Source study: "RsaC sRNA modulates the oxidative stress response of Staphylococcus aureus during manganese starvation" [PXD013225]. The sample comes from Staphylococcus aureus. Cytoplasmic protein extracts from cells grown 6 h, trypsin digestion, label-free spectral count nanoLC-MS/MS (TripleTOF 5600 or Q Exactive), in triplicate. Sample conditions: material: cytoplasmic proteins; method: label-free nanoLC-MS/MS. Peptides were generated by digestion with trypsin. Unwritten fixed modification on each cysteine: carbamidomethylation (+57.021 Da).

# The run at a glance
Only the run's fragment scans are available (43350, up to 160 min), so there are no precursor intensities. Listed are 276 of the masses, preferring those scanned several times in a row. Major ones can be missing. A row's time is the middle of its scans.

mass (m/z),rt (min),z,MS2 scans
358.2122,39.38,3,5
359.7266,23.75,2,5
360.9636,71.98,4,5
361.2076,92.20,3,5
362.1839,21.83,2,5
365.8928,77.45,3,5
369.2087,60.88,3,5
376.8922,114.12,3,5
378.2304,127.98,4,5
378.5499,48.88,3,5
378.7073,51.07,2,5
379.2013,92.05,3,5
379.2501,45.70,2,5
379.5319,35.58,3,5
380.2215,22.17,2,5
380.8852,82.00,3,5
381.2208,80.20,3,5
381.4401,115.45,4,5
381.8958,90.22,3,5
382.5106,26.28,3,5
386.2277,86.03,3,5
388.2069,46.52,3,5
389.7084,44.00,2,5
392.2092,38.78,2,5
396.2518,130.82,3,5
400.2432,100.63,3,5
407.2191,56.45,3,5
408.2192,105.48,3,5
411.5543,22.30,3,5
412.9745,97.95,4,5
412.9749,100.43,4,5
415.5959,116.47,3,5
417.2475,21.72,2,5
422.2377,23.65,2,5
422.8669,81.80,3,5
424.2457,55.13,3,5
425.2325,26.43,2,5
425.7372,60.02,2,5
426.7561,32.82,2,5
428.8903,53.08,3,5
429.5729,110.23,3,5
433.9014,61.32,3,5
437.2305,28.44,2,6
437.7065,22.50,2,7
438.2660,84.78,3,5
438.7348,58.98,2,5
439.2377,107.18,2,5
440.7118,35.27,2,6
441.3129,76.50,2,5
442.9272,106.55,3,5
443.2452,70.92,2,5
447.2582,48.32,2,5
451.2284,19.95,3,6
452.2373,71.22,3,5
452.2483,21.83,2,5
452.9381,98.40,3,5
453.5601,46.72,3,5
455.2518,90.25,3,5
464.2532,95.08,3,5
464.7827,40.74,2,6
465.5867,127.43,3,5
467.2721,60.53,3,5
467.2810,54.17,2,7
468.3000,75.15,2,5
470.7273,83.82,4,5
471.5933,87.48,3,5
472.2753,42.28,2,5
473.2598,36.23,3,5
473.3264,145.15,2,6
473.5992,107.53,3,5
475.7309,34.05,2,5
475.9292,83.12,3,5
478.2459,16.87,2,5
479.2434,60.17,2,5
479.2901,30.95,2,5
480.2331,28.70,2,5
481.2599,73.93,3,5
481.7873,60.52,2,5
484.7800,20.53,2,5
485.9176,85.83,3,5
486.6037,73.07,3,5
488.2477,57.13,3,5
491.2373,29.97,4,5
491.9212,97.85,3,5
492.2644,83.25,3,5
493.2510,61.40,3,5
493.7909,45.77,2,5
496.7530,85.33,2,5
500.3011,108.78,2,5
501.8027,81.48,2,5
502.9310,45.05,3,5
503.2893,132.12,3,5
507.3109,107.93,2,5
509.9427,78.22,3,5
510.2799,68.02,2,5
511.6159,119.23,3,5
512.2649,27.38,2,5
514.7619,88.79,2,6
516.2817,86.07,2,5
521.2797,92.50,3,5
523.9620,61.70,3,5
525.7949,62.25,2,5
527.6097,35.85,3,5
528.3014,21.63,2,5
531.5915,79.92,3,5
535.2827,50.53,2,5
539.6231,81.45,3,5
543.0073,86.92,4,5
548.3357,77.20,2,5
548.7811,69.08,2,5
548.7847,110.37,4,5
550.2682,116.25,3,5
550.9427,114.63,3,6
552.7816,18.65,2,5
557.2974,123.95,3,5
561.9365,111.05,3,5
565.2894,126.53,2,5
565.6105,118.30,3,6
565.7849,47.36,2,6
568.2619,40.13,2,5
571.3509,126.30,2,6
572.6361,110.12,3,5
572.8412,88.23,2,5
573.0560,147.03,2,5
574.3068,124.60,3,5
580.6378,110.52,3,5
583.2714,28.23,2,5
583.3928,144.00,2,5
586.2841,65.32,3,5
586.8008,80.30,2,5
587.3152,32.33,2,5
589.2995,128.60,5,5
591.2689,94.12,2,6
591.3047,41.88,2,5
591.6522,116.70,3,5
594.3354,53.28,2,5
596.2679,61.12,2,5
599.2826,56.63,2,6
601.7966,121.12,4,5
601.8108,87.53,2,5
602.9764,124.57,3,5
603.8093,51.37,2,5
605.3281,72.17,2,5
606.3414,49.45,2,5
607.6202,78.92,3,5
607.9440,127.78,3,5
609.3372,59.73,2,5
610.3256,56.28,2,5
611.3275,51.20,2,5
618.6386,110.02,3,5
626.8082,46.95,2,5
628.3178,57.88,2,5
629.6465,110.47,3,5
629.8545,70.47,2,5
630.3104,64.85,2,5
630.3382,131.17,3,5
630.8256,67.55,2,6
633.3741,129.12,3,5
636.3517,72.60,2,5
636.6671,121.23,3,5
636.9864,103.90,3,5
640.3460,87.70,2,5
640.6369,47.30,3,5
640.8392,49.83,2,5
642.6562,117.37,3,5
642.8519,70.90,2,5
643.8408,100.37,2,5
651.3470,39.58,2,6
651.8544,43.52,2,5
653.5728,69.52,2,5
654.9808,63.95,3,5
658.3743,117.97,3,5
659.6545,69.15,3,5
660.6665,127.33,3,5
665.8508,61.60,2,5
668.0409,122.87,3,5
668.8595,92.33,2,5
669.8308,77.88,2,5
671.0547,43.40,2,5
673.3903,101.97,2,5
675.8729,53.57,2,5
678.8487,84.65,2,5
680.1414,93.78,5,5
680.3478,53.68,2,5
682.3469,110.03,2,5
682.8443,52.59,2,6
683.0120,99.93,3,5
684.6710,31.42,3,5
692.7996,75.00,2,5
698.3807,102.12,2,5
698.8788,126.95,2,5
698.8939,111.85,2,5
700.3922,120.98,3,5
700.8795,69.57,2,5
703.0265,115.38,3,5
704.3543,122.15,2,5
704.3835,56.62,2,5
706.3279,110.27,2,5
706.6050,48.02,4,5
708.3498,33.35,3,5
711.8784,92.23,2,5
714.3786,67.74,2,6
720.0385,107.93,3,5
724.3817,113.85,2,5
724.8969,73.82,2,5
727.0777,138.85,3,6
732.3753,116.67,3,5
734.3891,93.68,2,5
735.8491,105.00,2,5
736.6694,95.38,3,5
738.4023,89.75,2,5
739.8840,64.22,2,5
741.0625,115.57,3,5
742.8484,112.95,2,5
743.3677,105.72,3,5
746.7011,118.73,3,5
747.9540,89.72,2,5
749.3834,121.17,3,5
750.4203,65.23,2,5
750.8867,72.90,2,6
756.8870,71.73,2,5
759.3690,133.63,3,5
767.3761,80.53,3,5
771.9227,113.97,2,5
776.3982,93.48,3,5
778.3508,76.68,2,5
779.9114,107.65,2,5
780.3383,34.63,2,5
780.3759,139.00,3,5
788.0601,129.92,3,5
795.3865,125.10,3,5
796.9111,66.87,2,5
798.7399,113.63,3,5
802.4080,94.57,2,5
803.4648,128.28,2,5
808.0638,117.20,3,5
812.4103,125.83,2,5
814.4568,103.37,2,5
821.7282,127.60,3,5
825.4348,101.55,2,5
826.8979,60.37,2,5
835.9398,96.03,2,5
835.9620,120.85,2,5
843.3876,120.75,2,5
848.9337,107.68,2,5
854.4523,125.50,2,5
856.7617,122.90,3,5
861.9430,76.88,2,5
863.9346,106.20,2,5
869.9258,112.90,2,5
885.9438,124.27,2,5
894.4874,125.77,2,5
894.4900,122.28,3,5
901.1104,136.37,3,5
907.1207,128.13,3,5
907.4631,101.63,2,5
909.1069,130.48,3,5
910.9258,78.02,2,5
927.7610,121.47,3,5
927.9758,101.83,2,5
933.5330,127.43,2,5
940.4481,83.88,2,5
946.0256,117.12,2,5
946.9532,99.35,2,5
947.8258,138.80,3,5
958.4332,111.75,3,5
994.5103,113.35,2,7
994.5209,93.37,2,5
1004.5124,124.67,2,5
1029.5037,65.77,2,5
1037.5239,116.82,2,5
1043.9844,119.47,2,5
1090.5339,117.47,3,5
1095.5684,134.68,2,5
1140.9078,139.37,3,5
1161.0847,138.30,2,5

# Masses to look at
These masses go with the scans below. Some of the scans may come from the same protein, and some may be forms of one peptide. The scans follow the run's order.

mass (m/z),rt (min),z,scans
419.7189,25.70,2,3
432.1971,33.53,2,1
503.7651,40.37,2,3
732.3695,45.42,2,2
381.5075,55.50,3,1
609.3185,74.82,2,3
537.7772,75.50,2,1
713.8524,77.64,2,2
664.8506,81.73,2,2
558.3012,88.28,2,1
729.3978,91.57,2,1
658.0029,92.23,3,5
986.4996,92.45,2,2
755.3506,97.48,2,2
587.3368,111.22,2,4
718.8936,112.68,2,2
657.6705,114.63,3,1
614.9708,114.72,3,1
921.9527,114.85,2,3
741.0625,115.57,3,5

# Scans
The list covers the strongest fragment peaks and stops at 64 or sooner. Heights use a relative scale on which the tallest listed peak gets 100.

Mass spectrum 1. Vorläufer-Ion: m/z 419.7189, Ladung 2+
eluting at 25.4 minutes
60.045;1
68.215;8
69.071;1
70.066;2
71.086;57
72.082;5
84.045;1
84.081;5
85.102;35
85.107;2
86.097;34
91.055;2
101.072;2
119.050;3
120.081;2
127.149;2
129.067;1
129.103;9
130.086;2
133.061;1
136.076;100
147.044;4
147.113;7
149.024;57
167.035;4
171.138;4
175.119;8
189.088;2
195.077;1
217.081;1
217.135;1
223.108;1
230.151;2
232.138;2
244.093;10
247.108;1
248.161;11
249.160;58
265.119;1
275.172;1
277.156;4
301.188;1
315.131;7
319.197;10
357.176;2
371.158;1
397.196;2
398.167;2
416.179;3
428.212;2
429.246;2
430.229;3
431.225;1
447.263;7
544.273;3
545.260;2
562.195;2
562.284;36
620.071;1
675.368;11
Suggested sequence: YIDQATK 0.99
Protein: Aminopeptidase P family protein (G0X02_12435, A0A6G4IWY2)
Fragment annotation:
m/z 84.045: imm. Q-NH3
m/z 84.081: imm. K-NH3
m/z 86.097: imm. L/I
m/z 101.072: imm. Q
m/z 129.103: y1-H2O
m/z 130.086: y1-NH3
m/z 136.076: imm. Y
m/z 147.113: y1
m/z 230.151: y2-H2O
m/z 244.093: int DQ
m/z 248.161: y2
m/z 249.160: a2
m/z 277.156: b2
m/z 301.188: y3-H2O
m/z 315.131: int DQA
m/z 319.197: y3
m/z 357.176: int IDQ
m/z 416.179: int DQAT
m/z 428.212: int IDQA
m/z 429.246: y4-H2O
m/z 430.229: y4-NH3
m/z 544.273: y5-H2O
m/z 545.260: y5-NH3
m/z 562.284: y5
m/z 675.368: y6

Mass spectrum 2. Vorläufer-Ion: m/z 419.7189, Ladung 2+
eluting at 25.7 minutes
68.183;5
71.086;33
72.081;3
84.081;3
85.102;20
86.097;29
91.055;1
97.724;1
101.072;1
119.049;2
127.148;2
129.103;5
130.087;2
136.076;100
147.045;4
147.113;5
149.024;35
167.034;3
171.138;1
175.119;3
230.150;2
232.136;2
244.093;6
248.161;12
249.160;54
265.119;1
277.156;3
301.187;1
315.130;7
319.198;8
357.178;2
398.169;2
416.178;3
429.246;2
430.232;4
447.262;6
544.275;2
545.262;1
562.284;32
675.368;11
Same precursor as scan 1 and at about the same time. The peaks in common include scan 1's b2, y1, y2, y3, y5 and y6.
Suggested sequence: YIDQATK 0.99
Protein: Aminopeptidase P family protein (G0X02_12435, A0A6G4IWY2)
Fragment annotation:
m/z 84.081: imm. K-NH3
m/z 86.097: imm. L/I
m/z 101.072: imm. Q
m/z 129.103: y1-H2O
m/z 130.087: y1-NH3
m/z 136.076: imm. Y
m/z 147.113: y1
m/z 230.150: y2-H2O
m/z 244.093: int DQ
m/z 248.161: y2
m/z 249.160: a2
m/z 277.156: b2
m/z 301.187: y3-H2O
m/z 315.130: int DQA
m/z 319.198: y3
m/z 357.178: int IDQ
m/z 416.178: int DQAT
m/z 429.246: y4-H2O
m/z 430.232: y4-NH3
m/z 447.262: y4
m/z 544.275: y5-H2O
m/z 545.262: y5-NH3
m/z 562.284: y5
m/z 675.368: y6

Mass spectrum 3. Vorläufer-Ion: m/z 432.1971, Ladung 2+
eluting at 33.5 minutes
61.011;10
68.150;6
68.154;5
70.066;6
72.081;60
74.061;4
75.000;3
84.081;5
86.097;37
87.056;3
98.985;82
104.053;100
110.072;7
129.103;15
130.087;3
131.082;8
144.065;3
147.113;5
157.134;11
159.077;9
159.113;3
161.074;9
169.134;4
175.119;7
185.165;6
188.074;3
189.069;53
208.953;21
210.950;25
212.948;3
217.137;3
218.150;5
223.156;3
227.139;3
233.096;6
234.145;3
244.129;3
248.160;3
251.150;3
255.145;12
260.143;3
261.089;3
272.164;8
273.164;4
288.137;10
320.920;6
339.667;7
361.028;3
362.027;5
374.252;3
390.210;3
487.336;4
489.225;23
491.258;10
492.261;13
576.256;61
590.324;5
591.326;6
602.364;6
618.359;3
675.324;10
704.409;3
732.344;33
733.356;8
Suggested sequence: MGVSGCPR 0.99
Protein: NAD(P)/FAD-dependent oxidoreductase (G0004_08445, A0A6B3IPP6)
Fragment annotation:
m/z 70.066: imm. P
m/z 72.081: imm. V
m/z 104.053: imm. M
m/z 161.074: a2
m/z 175.119: y1
m/z 189.069: b2
m/z 244.129: int GVS
m/z 255.145: y2-NH3
m/z 260.143: a3
m/z 288.137: b3
m/z 489.225: y4
m/z 576.256: y5
m/z 675.324: y6
m/z 732.344: y7

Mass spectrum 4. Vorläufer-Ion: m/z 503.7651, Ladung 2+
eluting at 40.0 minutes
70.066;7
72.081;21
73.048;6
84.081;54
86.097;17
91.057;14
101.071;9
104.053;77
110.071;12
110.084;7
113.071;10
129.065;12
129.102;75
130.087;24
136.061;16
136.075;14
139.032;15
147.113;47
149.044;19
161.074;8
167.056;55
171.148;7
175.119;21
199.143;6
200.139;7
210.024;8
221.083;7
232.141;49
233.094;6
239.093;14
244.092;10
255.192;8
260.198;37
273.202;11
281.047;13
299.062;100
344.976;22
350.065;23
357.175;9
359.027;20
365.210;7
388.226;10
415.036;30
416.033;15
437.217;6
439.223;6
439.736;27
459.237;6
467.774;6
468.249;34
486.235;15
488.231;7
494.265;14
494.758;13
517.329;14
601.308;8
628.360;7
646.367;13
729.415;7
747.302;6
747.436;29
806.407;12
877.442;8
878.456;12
Suggested sequence: AGMTEKELK 0.99
Protein: Aminopeptidase P family protein (G0X02_12435, A0A6G4IWY2)
Fragment annotation:
m/z 84.081: imm. K-NH3
m/z 86.097: imm. L/I
m/z 101.071: a2
m/z 104.053: imm. M
m/z 129.065: b2
m/z 129.102: y1-H2O
m/z 130.087: y1-NH3
m/z 147.113: y1
m/z 260.198: y2
m/z 365.210: y6-H2O++
m/z 439.736: y7++
m/z 459.237: y8-H2O++
m/z 468.249: y8++
m/z 488.231: int TEKE
m/z 494.758: p-H2O++
m/z 517.329: y4
m/z 628.360: y5-H2O
m/z 646.367: y5
m/z 729.415: y6-H2O
m/z 747.436: y6
m/z 878.456: y7

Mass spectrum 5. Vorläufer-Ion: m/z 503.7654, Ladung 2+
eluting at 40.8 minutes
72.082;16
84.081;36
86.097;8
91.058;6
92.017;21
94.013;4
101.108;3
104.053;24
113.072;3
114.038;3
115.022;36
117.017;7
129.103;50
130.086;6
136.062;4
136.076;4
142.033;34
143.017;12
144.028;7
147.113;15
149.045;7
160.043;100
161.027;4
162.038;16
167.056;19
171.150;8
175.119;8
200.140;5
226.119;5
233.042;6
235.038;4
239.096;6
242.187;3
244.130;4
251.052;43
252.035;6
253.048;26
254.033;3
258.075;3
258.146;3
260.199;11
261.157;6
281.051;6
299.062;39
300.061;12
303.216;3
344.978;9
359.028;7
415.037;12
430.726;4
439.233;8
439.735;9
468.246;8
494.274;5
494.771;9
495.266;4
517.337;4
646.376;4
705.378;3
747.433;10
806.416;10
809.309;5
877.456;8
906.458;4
Same precursor as scan 4. Shared peaks include that scan's y1, y2, y4, y5, y6, y7++ and y8++.
Suggested sequence: AGMTEKELK 0.90
Protein: Aminopeptidase P family protein (G0X02_12435, A0A6G4IWY2)
Fragment annotation:
m/z 84.081: imm. K-NH3
m/z 86.097: imm. L/I
m/z 101.108: imm. K
m/z 104.053: imm. M
m/z 129.103: y1-H2O
m/z 130.086: y1-NH3
m/z 147.113: y1
m/z 242.187: y2-H2O
m/z 260.199: y2
m/z 430.726: y7-H2O++
m/z 439.735: y7++
m/z 468.246: y8++
m/z 517.337: y4
m/z 646.376: y5
m/z 747.433: y6

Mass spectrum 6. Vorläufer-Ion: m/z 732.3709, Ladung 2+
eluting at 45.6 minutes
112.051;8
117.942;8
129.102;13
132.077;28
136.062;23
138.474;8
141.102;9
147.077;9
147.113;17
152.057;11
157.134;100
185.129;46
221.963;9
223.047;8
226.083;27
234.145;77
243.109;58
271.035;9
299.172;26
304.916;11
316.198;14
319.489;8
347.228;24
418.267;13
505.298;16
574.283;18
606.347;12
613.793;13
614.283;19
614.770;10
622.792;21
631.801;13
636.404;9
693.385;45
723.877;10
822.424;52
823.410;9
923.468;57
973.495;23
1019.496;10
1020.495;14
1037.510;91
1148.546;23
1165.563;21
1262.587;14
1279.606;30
Suggested sequence: AINQNTESTSAISK 0.99
Protein: Cytosolic protein (ACR79_13460, A0A133PZE9)
Fragment annotation:
m/z 129.102: y1-H2O
m/z 147.113: y1
m/z 157.134: a2
m/z 185.129: b2
m/z 234.145: y2
m/z 243.109: int NQ
m/z 299.172: b3
m/z 347.228: y3
m/z 418.267: y4
m/z 505.298: y5
m/z 574.283: y11-H2O++
m/z 606.347: y6
m/z 631.801: y12-NH3++
m/z 693.385: y7
m/z 822.424: y8
m/z 923.468: y9
m/z 1019.496: y10-H2O
m/z 1020.495: y10-NH3
m/z 1037.510: y10
m/z 1148.546: y11-NH3
m/z 1165.563: y11
m/z 1262.587: y12-NH3
m/z 1279.606: y12

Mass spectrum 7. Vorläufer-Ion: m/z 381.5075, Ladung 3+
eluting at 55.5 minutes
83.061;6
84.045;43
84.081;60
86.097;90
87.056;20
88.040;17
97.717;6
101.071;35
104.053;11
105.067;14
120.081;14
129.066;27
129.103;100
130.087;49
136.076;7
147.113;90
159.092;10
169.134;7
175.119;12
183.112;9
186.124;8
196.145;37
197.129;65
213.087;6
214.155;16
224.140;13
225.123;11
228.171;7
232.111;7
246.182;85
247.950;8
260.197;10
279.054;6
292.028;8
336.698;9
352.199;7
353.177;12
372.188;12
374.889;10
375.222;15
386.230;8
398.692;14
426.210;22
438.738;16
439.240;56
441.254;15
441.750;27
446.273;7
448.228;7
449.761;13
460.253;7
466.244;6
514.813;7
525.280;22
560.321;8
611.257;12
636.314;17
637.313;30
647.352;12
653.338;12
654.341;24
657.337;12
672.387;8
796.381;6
Suggested sequence: SCVGKEFCR 0.90
Protein: NAD(P)/FAD-dependent oxidoreductase (G0004_08445, A0A6B3IPP6)
Fragment annotation:
m/z 84.045: imm. E-H2O
m/z 84.081: imm. K-NH3
m/z 120.081: imm. F
m/z 175.119: y1
m/z 398.692: y6++
m/z 448.228: y7++
m/z 611.257: y4
m/z 796.381: y6

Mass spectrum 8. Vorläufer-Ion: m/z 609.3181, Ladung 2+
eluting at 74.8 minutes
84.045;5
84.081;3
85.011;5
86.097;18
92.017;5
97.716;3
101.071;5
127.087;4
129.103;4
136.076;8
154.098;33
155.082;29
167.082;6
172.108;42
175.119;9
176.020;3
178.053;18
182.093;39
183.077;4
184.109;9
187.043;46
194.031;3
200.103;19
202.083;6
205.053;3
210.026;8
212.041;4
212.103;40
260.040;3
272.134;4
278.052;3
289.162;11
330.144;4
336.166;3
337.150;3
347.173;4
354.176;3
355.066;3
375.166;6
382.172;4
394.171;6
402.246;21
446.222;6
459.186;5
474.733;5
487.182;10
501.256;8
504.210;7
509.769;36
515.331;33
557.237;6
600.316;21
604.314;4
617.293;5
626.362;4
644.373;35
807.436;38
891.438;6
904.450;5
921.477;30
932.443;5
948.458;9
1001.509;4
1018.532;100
Suggested sequence: QAPNYEIINR 0.99
Protein: Aminopeptidase P family protein (G0X02_12435, A0A6G4IWY2)
Fragment annotation:
m/z 84.045: imm. E-H2O
m/z 86.097: imm. L/I
m/z 101.071: a1
m/z 136.076: imm. Y
m/z 172.108: a2
m/z 175.119: y1
m/z 182.093: b2-H2O
m/z 183.077: b2-NH3
m/z 184.109: int PN-CO
m/z 200.103: b2
m/z 212.103: int PN
m/z 272.134: y2-NH3
m/z 289.162: y2
m/z 375.166: int PNY
m/z 394.171: b4-NH3
m/z 402.246: y3
m/z 501.256: y8-NH3++
m/z 504.210: int PNYE
m/z 509.769: y8++
m/z 515.331: y4
m/z 557.237: b5-NH3
m/z 600.316: p-H2O++
m/z 617.293: int PNYEI
m/z 626.362: y5-H2O
m/z 644.373: y5
m/z 807.436: y6
m/z 904.450: y7-NH3
m/z 921.477: y7
m/z 1001.509: y8-NH3
m/z 1018.532: y8

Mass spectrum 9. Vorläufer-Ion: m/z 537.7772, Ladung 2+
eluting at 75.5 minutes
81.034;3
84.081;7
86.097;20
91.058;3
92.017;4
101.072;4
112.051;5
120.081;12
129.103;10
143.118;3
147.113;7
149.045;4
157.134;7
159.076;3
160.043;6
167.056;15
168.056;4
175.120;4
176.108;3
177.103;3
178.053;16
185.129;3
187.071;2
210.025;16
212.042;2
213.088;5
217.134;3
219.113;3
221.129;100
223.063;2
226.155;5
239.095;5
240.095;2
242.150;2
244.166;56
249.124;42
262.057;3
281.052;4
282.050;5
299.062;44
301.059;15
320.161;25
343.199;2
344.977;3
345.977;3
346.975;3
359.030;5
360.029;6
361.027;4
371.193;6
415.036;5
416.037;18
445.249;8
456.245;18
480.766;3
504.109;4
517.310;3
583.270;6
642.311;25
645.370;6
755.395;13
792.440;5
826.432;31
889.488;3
Suggested sequence: TFAIGEPDPK 0.99
Protein: Aminopeptidase P family protein (G0X02_12435, A0A6G4IWY2)
Fragment annotation:
m/z 84.081: imm. K-NH3
m/z 86.097: imm. L/I
m/z 120.081: imm. F
m/z 129.103: y1-H2O
m/z 147.113: y1
m/z 157.134: int AI-CO
m/z 159.076: int GE-CO
m/z 185.129: int AI
m/z 187.071: int GE
m/z 213.088: int PD
m/z 219.113: int FA
m/z 221.129: a2
m/z 226.155: y2-H2O
m/z 242.150: int AIG
m/z 244.166: y2
m/z 249.124: b2
m/z 320.161: b3
m/z 371.193: int AIGE
m/z 456.245: y4
m/z 642.311: y6
m/z 755.395: y7
m/z 826.432: y8

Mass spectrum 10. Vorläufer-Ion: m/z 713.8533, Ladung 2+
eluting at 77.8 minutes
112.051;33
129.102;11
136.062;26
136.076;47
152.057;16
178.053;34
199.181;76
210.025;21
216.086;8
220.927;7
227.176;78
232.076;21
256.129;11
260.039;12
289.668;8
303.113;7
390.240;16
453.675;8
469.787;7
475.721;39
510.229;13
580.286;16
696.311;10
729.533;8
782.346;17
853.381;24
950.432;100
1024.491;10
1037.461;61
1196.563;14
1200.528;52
Suggested sequence: ILYSPASDQNYR 0.99
Protein: Cytosolic protein (ACR79_13460, A0A133PZE9)
Fragment annotation:
m/z 136.076: imm. Y
m/z 199.181: a2
m/z 227.176: b2
m/z 256.129: int SPA
m/z 390.240: b3
m/z 475.721: y8++
m/z 510.229: y9-H2O++
m/z 580.286: y4
m/z 782.346: y6
m/z 853.381: y7
m/z 950.432: y8
m/z 1037.461: y9
m/z 1200.528: y10

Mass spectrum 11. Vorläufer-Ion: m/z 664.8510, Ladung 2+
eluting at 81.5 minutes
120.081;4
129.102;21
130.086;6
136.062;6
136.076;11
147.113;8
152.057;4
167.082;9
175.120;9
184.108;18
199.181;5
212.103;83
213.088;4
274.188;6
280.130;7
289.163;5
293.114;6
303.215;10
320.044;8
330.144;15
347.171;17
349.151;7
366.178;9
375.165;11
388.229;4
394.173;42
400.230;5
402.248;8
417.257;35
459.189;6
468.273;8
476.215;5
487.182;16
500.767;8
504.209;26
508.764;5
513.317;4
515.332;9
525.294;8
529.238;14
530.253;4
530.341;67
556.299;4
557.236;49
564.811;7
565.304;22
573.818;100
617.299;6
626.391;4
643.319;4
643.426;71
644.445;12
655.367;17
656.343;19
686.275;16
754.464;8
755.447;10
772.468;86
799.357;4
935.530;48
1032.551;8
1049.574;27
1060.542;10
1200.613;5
Suggested sequence: [Gln->pyro-Glu]-QAPNYEIINRK 0.99
Protein: Aminopeptidase P family protein (G0X02_12435, A0A6G4IWY2)
Fragment annotation:
m/z 129.102: y1-H2O
m/z 130.086: y1-NH3
m/z 136.076: imm. Y
m/z 147.113: y1
m/z 184.108: int PN-CO
m/z 212.103: int PN
m/z 280.130: b3
m/z 293.114: int YE
m/z 303.215: y2
m/z 366.178: a4
m/z 375.165: int PNY
m/z 394.173: b4
m/z 400.230: y3-NH3
m/z 417.257: y3
m/z 468.273: y7++
m/z 504.209: int PNYE
m/z 513.317: y4-NH3
m/z 525.294: y8++
m/z 529.238: a5
m/z 530.341: y4
m/z 557.236: b5
m/z 564.811: y9-H2O++
m/z 565.304: y9-NH3++
m/z 573.818: y9++
m/z 643.426: y5
m/z 656.343: p-NH3++
m/z 686.275: b6
m/z 754.464: y6-H2O
m/z 755.447: y6-NH3
m/z 772.468: y6
m/z 799.357: b7
m/z 935.530: y7
m/z 1032.551: y8-NH3
m/z 1049.574: y8

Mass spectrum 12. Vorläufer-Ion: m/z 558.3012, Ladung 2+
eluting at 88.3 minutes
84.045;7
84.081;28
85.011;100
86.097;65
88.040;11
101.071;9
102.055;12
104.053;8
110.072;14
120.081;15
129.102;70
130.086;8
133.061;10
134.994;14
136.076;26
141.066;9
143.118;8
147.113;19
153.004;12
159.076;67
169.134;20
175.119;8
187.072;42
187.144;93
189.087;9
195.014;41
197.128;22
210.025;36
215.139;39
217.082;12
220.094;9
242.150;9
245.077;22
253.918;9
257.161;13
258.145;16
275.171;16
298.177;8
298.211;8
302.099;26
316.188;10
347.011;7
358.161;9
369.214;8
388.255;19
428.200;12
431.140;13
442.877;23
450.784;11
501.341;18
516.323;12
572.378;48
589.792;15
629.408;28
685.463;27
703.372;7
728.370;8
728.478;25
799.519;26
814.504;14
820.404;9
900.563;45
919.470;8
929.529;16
Suggested sequence: DADEIALIQK 0.99
Protein: Aminopeptidase P family protein (G0X02_12435, A0A6G4IWY2)
Fragment annotation:
m/z 84.045: imm. E-H2O
m/z 84.081: imm. K-NH3
m/z 86.097: imm. L/I
m/z 88.040: a1
m/z 101.071: imm. Q
m/z 102.055: imm. E
m/z 129.102: y1-H2O
m/z 130.086: y1-NH3
m/z 147.113: y1
m/z 159.076: a2
m/z 187.072: b2
m/z 257.161: y2-H2O
m/z 258.145: y2-NH3
m/z 275.171: y2
m/z 298.211: int IAL
m/z 302.099: b3
m/z 358.161: int DEI
m/z 388.255: y3
m/z 431.140: b4
m/z 501.341: y4
m/z 572.378: y5
m/z 685.463: y6
m/z 814.504: y7
m/z 929.529: y8

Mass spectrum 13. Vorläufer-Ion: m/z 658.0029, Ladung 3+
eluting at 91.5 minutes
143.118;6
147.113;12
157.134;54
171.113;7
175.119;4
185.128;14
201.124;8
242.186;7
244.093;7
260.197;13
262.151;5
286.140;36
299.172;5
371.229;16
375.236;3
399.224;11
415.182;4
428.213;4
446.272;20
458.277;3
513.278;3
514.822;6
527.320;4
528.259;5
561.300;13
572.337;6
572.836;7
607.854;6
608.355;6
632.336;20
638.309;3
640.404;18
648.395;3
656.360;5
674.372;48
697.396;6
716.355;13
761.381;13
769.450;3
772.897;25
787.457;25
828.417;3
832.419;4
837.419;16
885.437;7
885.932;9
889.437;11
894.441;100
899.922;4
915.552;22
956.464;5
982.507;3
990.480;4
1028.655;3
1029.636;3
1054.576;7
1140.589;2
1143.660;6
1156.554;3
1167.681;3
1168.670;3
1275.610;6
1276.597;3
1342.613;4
Suggested sequence: AINEIRPGMTGAEADAISR 0.99
Protein: Aminopeptidase P family protein (G0X02_12435, A0A6G4IWY2)
Fragment annotation:
m/z 157.134: a2
m/z 175.119: y1
m/z 185.128: b2
m/z 201.124: int IS
m/z 244.093: int NE
m/z 262.151: y2
m/z 299.172: b3
m/z 375.236: y3
m/z 428.213: b4
m/z 446.272: y4
m/z 513.278: int NEIR
m/z 561.300: y5
m/z 632.336: y6
m/z 638.309: y13++
m/z 697.396: b6
m/z 716.355: y14++
m/z 761.381: y7
m/z 772.897: y15++
m/z 828.417: y16-H2O++
m/z 832.419: y8
m/z 837.419: y16++
m/z 885.437: y17-H2O++
m/z 885.932: y17-NH3++
m/z 889.437: y9
m/z 894.441: y17++
m/z 982.507: b9
m/z 990.480: y10
m/z 1140.589: b11
m/z 1275.610: y13

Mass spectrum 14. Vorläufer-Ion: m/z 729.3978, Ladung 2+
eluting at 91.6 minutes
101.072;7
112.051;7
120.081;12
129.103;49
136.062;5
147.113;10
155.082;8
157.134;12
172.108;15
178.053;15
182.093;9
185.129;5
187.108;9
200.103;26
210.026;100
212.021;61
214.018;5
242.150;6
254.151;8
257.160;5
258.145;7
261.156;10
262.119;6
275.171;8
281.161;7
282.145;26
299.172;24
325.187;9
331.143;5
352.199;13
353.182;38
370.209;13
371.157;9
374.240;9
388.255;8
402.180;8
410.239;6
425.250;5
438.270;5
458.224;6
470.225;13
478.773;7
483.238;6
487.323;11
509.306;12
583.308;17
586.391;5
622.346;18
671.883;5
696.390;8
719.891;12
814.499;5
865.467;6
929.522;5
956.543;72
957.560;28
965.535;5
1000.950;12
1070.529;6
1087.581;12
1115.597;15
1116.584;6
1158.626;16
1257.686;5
Relative to scan 12, the neutral mass is about 342.19 Da heavier. The peaks in common include that scan's y1, y2, y3, y7 and y8.
Suggested sequence: DVKDADEIALIQK 0.99
Protein: Aminopeptidase P family protein (G0X02_12435, A0A6G4IWY2)
Fragment annotation:
m/z 101.072: imm. Q
m/z 129.103: y1-H2O
m/z 147.113: y1
m/z 187.108: a2
m/z 257.160: y2-H2O
m/z 258.145: y2-NH3
m/z 275.171: y2
m/z 325.187: b3-H2O
m/z 388.255: y3
m/z 458.224: b4
m/z 470.225: b9-H2O++
m/z 583.308: b11-H2O++
m/z 622.346: y11++
m/z 671.883: y12++
m/z 814.499: y7
m/z 929.522: y8
m/z 1070.529: b10
m/z 1115.597: y10
Probable second peptide in the scan: QAVAMPASDVIINK, charge 2, m/z 728.90; its peaks: b2 200.103, y2 261.156, b3 299.172, b4 370.209, y3 374.240, y4 487.323, y5 586.391, y9 956.543, y10 1087.581, y12 1257.686

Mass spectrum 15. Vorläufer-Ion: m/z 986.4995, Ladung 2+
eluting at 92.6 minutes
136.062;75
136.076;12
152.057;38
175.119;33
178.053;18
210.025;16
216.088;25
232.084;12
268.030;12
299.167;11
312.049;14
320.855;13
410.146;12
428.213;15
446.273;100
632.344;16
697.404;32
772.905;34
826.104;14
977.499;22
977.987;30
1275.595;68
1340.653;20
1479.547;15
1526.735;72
Same neutral mass as scan 13, at another charge. The peaks in common include scan 13's b3, b4, b6, y1, y4, y6, y13 and y15++.
Suggested sequence: AINEIRPGMTGAEADAISR 0.90
Protein: Aminopeptidase P family protein (G0X02_12435, A0A6G4IWY2)
Fragment annotation:
m/z 175.119: y1
m/z 299.167: b3
m/z 428.213: b4
m/z 446.273: y4
m/z 632.344: y6
m/z 697.404: b6
m/z 772.905: y15++
m/z 977.499: p-H2O++
m/z 977.987: p-NH3++
m/z 1275.595: y13
m/z 1340.653: b13
m/z 1526.735: b15

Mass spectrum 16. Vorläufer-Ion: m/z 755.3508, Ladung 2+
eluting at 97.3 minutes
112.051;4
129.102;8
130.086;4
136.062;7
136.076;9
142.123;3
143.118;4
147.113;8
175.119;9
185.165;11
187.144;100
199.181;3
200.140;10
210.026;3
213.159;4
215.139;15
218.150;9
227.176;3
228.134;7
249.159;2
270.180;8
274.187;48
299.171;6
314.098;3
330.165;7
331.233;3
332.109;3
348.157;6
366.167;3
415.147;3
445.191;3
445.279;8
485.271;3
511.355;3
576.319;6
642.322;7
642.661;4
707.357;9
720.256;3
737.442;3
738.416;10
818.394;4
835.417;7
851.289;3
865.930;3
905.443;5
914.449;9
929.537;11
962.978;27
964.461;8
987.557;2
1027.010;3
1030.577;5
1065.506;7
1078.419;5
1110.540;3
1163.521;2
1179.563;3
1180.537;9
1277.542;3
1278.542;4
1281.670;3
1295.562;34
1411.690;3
Suggested sequence: TIDDTEQMMNIAK 0.50 or TLDDTEQMMNIAK 0.50
Protein: NAD(P)/FAD-dependent oxidoreductase (G0004_08445, A0A6B3IPP6)
Fragment annotation under the best match:
m/z 129.102: y1-H2O
m/z 130.086: y1-NH3
m/z 147.113: y1
m/z 187.144: a2
m/z 200.140: y2-H2O
m/z 215.139: b2
m/z 218.150: y2
m/z 228.134: int NI
m/z 299.171: int NIA
m/z 314.098: int DDT-H2O
m/z 330.165: b3
m/z 331.233: y3
m/z 332.109: int DDT
m/z 445.191: b4
m/z 445.279: y4
m/z 576.319: y5
m/z 707.357: y6
m/z 818.394: y7-NH3
m/z 835.417: y7
m/z 964.461: y8
m/z 1065.506: y9
m/z 1163.521: y10-NH3
m/z 1180.537: y10
m/z 1277.542: y11-H2O
m/z 1278.542: y11-NH3
m/z 1295.562: y11

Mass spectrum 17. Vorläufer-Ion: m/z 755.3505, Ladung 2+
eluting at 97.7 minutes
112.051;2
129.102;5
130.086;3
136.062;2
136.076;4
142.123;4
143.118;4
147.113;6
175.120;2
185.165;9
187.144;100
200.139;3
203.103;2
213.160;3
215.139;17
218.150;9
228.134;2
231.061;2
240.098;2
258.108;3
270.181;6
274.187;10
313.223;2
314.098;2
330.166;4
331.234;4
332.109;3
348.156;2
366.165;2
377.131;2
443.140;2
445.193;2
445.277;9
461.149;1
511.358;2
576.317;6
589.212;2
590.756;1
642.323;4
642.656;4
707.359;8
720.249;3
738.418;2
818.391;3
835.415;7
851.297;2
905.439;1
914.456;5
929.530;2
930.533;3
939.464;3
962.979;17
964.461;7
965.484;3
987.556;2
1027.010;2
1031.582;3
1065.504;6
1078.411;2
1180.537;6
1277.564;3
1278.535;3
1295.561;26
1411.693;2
Suggested sequence: TIDDTEQMMNIAK 0.50 or TLDDTEQMMNIAK 0.50
Protein: NAD(P)/FAD-dependent oxidoreductase (G0004_08445, A0A6B3IPP6)
Fragment annotation under the best match:
m/z 129.102: y1-H2O
m/z 130.086: y1-NH3
m/z 147.113: y1
m/z 187.144: a2
m/z 200.139: y2-H2O
m/z 215.139: b2
m/z 218.150: y2
m/z 228.134: int NI
m/z 231.061: int DD
m/z 240.098: int EQ-H2O
m/z 258.108: int EQ
m/z 313.223: y3-H2O
m/z 314.098: int DDT-H2O
m/z 330.166: b3
m/z 331.234: y3
m/z 332.109: int DDT
m/z 377.131: int MMN
m/z 445.193: b4
m/z 445.277: y4
m/z 461.149: int DDTE
m/z 576.317: y5
m/z 707.359: y6
m/z 818.391: y7-NH3
m/z 835.415: y7
m/z 964.461: y8
m/z 1065.504: y9
m/z 1180.537: y10
m/z 1278.535: y11-NH3
m/z 1295.561: y11

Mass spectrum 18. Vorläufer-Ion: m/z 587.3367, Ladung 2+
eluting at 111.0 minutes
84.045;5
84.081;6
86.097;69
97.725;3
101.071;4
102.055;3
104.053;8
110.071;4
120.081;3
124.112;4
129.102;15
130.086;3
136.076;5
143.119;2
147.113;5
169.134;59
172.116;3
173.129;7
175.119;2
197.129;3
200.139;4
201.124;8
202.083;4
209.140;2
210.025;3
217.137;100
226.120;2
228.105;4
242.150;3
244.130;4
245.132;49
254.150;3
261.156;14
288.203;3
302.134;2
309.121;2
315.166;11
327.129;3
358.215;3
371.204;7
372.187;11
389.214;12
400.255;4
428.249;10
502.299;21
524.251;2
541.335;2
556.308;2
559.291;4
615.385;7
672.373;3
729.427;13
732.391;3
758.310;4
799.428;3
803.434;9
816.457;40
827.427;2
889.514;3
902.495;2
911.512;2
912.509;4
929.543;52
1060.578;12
Suggested sequence: IMLSNILQNK 0.99
Protein: NAD(P)/FAD-dependent oxidoreductase (G0004_08445, A0A6B3IPP6)
Fragment annotation:
m/z 84.045: imm. Q-NH3
m/z 84.081: imm. K-NH3
m/z 86.097: imm. L/I
m/z 101.071: imm. Q
m/z 104.053: imm. M
m/z 129.102: y1-H2O
m/z 130.086: y1-NH3
m/z 147.113: y1
m/z 173.129: int LS-CO
m/z 201.124: int LS
m/z 202.083: int SN
m/z 217.137: a2
m/z 242.150: int LQ
m/z 244.130: y2-NH3
m/z 245.132: b2
m/z 261.156: y2
m/z 315.166: int LSN
m/z 358.215: b3
m/z 371.204: y3-H2O
m/z 372.187: y3-NH3
m/z 389.214: y3
m/z 428.249: int LSNI
m/z 502.299: y4
m/z 559.291: b5
m/z 615.385: y5
m/z 672.373: b6
m/z 729.427: y6
m/z 799.428: y7-NH3
m/z 816.457: y7
m/z 912.509: y8-NH3
m/z 929.543: y8
m/z 1060.578: y9

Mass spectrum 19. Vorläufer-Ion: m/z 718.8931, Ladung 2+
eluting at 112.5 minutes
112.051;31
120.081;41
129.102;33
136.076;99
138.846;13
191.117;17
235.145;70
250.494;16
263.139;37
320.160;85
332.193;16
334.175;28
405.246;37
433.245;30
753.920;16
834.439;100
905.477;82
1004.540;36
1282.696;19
Suggested sequence: VYGLVAPLYEQGK 0.99
Protein: NAD(P)/FAD-dependent oxidoreductase (G0004_08445, A0A6B3IPP6)
Fragment annotation:
m/z 129.102: y1-H2O
m/z 136.076: imm. Y
m/z 235.145: a2
m/z 263.139: b2
m/z 320.160: b3
m/z 332.193: y3
m/z 334.175: int YGL
m/z 405.246: a4
m/z 433.245: b4
m/z 834.439: y7
m/z 905.477: y8
m/z 1004.540: y9

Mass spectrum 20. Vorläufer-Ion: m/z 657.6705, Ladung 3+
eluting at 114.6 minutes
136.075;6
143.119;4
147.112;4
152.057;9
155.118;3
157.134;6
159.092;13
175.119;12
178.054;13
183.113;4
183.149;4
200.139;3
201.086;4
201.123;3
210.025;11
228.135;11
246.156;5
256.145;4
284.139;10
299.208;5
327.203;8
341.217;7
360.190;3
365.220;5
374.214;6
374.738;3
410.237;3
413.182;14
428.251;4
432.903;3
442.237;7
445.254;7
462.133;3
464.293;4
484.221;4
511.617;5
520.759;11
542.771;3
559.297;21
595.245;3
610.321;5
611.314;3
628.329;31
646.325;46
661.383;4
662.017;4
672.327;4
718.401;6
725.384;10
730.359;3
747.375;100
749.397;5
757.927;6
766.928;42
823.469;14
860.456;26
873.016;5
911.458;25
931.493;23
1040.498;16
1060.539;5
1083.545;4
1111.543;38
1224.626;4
Suggested sequence: KAVEAEPWEAITSNAQAR 0.99
Protein: NAD(P)/FAD-dependent oxidoreductase (G0004_08445, A0A6B3IPP6)
Fragment annotation:
m/z 159.092: imm. W
m/z 175.119: y1
m/z 183.113: b2-NH3
m/z 200.139: b2
m/z 201.086: int EA
m/z 246.156: y2
m/z 256.145: int PW-CO
m/z 284.139: int PW
m/z 299.208: b3
m/z 374.214: y3
m/z 410.237: b4-H2O
m/z 413.182: int EPW
m/z 428.251: b4
m/z 445.254: y4
m/z 484.221: int AEPW
m/z 520.759: b9++
m/z 559.297: y5
m/z 610.321: b6-H2O
m/z 628.329: b6
m/z 646.325: y6
m/z 725.384: b7
m/z 747.375: y7
m/z 860.456: y8
m/z 911.458: b8
m/z 931.493: y9
m/z 1040.498: b9
m/z 1060.539: y10
m/z 1083.545: a10
m/z 1111.543: b10
m/z 1224.626: b11

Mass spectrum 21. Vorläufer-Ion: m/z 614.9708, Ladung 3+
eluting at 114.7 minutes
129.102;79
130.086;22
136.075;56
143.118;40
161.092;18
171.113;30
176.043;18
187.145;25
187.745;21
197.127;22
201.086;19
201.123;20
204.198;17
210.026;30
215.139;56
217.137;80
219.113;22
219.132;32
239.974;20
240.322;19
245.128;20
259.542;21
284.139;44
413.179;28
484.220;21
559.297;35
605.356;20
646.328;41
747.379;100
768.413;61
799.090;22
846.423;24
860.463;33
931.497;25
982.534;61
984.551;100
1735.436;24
Against scan 20, the neutral mass is about 128.10 Da lighter. The peaks in common include scan 20's y5, y6, y7, y8 and y9. Shifted by that mass: that scan's b3 to 171.113 (b2 here).
Suggested sequence: AVEAEPWEAITSNAQAR 0.90
Protein: NAD(P)/FAD-dependent oxidoreductase (G0004_08445, A0A6B3IPP6)
Fragment annotation:
m/z 143.118: a2
m/z 171.113: b2
m/z 484.220: int AEPW
m/z 559.297: y5
m/z 646.328: y6
m/z 747.379: y7
m/z 860.463: y8
m/z 931.497: y9

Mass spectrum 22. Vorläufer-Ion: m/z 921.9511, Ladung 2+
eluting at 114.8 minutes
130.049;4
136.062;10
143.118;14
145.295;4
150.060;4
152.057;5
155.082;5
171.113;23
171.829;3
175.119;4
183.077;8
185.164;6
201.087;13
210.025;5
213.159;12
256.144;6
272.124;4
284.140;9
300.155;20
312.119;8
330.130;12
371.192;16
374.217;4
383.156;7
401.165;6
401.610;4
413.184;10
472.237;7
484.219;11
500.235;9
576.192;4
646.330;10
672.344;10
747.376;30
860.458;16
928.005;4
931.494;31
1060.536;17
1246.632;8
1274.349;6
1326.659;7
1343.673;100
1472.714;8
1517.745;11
Same neutral mass as scan 21, in a different charge state and at about the same time. Shared peaks include that scan's b2, y6, y7, y8 and y9.
Suggested sequence: AVEAEPWEAITSNAQAR 0.99
Protein: NAD(P)/FAD-dependent oxidoreductase (G0004_08445, A0A6B3IPP6)
Fragment annotation:
m/z 143.118: a2
m/z 171.113: b2
m/z 175.119: y1
m/z 183.077: int EA-H2O
m/z 201.087: int EA
m/z 256.144: int PW-CO
m/z 284.140: int PW
m/z 300.155: b3
m/z 312.119: int EAE-H2O
m/z 330.130: int EAE
m/z 371.192: b4
m/z 374.217: y3
m/z 413.184: int EPW
m/z 472.237: a5
m/z 484.219: int AEPW
m/z 500.235: b5
m/z 646.330: y6
m/z 672.344: y12++
m/z 747.376: y7
m/z 860.458: y8
m/z 931.494: y9
m/z 1060.536: y10
m/z 1246.632: y11
m/z 1326.659: y12-NH3
m/z 1343.673: y12
m/z 1472.714: y13

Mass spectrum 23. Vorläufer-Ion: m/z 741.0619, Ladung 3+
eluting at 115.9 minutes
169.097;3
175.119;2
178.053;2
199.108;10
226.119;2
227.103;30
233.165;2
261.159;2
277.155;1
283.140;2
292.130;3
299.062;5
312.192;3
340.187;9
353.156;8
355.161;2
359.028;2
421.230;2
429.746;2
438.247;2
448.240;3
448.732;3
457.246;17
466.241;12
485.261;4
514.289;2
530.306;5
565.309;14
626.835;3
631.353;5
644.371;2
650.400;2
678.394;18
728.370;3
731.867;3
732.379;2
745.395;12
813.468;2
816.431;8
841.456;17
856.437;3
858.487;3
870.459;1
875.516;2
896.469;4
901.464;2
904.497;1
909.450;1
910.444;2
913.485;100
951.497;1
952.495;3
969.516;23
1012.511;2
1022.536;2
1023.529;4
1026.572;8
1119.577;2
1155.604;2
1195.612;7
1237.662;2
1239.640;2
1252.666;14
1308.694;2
Suggested sequence: TNHIVLYQPEIPANTGNIAR 0.99
Protein: Putative tRNA (cytidine(34)-2'-O)-methyltransferase (trmL, A0A6B0C4L8)
Fragment annotation:
m/z 169.097: int PA
m/z 175.119: y1
m/z 199.108: int PE-CO
m/z 226.119: int QP
m/z 227.103: int PE
m/z 277.155: int LY
m/z 283.140: int PAN
m/z 292.130: int YQ
m/z 340.187: int PEI
m/z 353.156: b3
m/z 355.161: int QPE
m/z 421.230: b7++
m/z 438.247: a4
m/z 448.240: y9-H2O++
m/z 448.732: y9-NH3++
m/z 457.246: y9++
m/z 466.241: b4
m/z 485.261: b8++
m/z 530.306: y5
m/z 565.309: b5
m/z 626.835: y12++
m/z 631.353: y6
m/z 650.400: a6
m/z 678.394: b6
m/z 728.370: y7-NH3
m/z 745.395: y7
m/z 816.431: y8
m/z 841.456: b7
m/z 913.485: y9
m/z 951.497: b8-H2O
m/z 952.495: b8-NH3
m/z 969.516: b8
m/z 1026.572: y10
m/z 1155.604: y11
m/z 1195.612: b10
m/z 1252.666: y12
m/z 1308.694: b11

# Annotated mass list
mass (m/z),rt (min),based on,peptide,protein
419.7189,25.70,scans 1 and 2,YIDQATK,Aminopeptidase P family protein (A0A6G4IWY2)
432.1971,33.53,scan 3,MGVSGCPR,NAD(P)/FAD-dependent oxidoreductase (A0A6B3IPP6)
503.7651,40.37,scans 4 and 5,AGMTEKELK,Aminopeptidase P family protein (A0A6G4IWY2)
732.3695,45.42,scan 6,AINQNTESTSAISK,Cytosolic protein (A0A133PZE9)
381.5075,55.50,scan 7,SCVGKEFCR,NAD(P)/FAD-dependent oxidoreductase (A0A6B3IPP6)
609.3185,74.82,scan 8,QAPNYEIINR,Aminopeptidase P family protein (A0A6G4IWY2)
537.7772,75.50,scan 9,TFAIGEPDPK,Aminopeptidase P family protein (A0A6G4IWY2)
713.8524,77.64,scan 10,ILYSPASDQNYR,Cytosolic protein (A0A133PZE9)
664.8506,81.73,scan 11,[Gln->pyro-Glu]-QAPNYEIINRK,Aminopeptidase P family protein (A0A6G4IWY2)
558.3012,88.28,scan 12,DADEIALIQK,Aminopeptidase P family protein (A0A6G4IWY2)
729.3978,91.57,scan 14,DVKDADEIALIQK,Aminopeptidase P family protein (A0A6G4IWY2)
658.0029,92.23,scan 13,AINEIRPGMTGAEADAISR,Aminopeptidase P family protein (A0A6G4IWY2)
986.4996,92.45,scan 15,AINEIRPGMTGAEADAISR,Aminopeptidase P family protein (A0A6G4IWY2)
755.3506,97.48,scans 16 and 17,TIDDTEQMMNIAK (I or L uncertain),NAD(P)/FAD-dependent oxidoreductase (A0A6B3IPP6)
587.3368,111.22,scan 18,IMLSNILQNK,NAD(P)/FAD-dependent oxidoreductase (A0A6B3IPP6)
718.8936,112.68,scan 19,VYGLVAPLYEQGK,NAD(P)/FAD-dependent oxidoreductase (A0A6B3IPP6)
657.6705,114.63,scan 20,KAVEAEPWEAITSNAQAR,NAD(P)/FAD-dependent oxidoreductase (A0A6B3IPP6)
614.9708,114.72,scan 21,AVEAEPWEAITSNAQAR,NAD(P)/FAD-dependent oxidoreductase (A0A6B3IPP6)
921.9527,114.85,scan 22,AVEAEPWEAITSNAQAR,NAD(P)/FAD-dependent oxidoreductase (A0A6B3IPP6)
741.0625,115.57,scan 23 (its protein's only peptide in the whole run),TNHIVLYQPEIPANTGNIAR,trmL (rests on one peptide)

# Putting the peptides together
- Scans 1, 2, 4, 5, 8, 9, 11, 12, 13, 14 and 15: 8 peptides of Aminopeptidase P family protein (G0X02_12435, A0A6G4IWY2). These scans cover residues 55-72, 125-137, 155-163, 226-235 and 250-268 of its 353 residues.
- Scans 3, 7, 16, 17, 18, 19, 20, 21 and 22: 7 peptides of NAD(P)/FAD-dependent oxidoreductase (G0004_08445, A0A6B3IPP6). These scans cover residues 46-55, 131-143, 285-297, 632-640, 668-675 and 776-793 of its 801 residues.
- Scans 6 and 10: 2 peptides of Cytosolic protein (ACR79_13460, A0A133PZE9). These scans cover residues 12-25 and 129-140 of its 442 residues.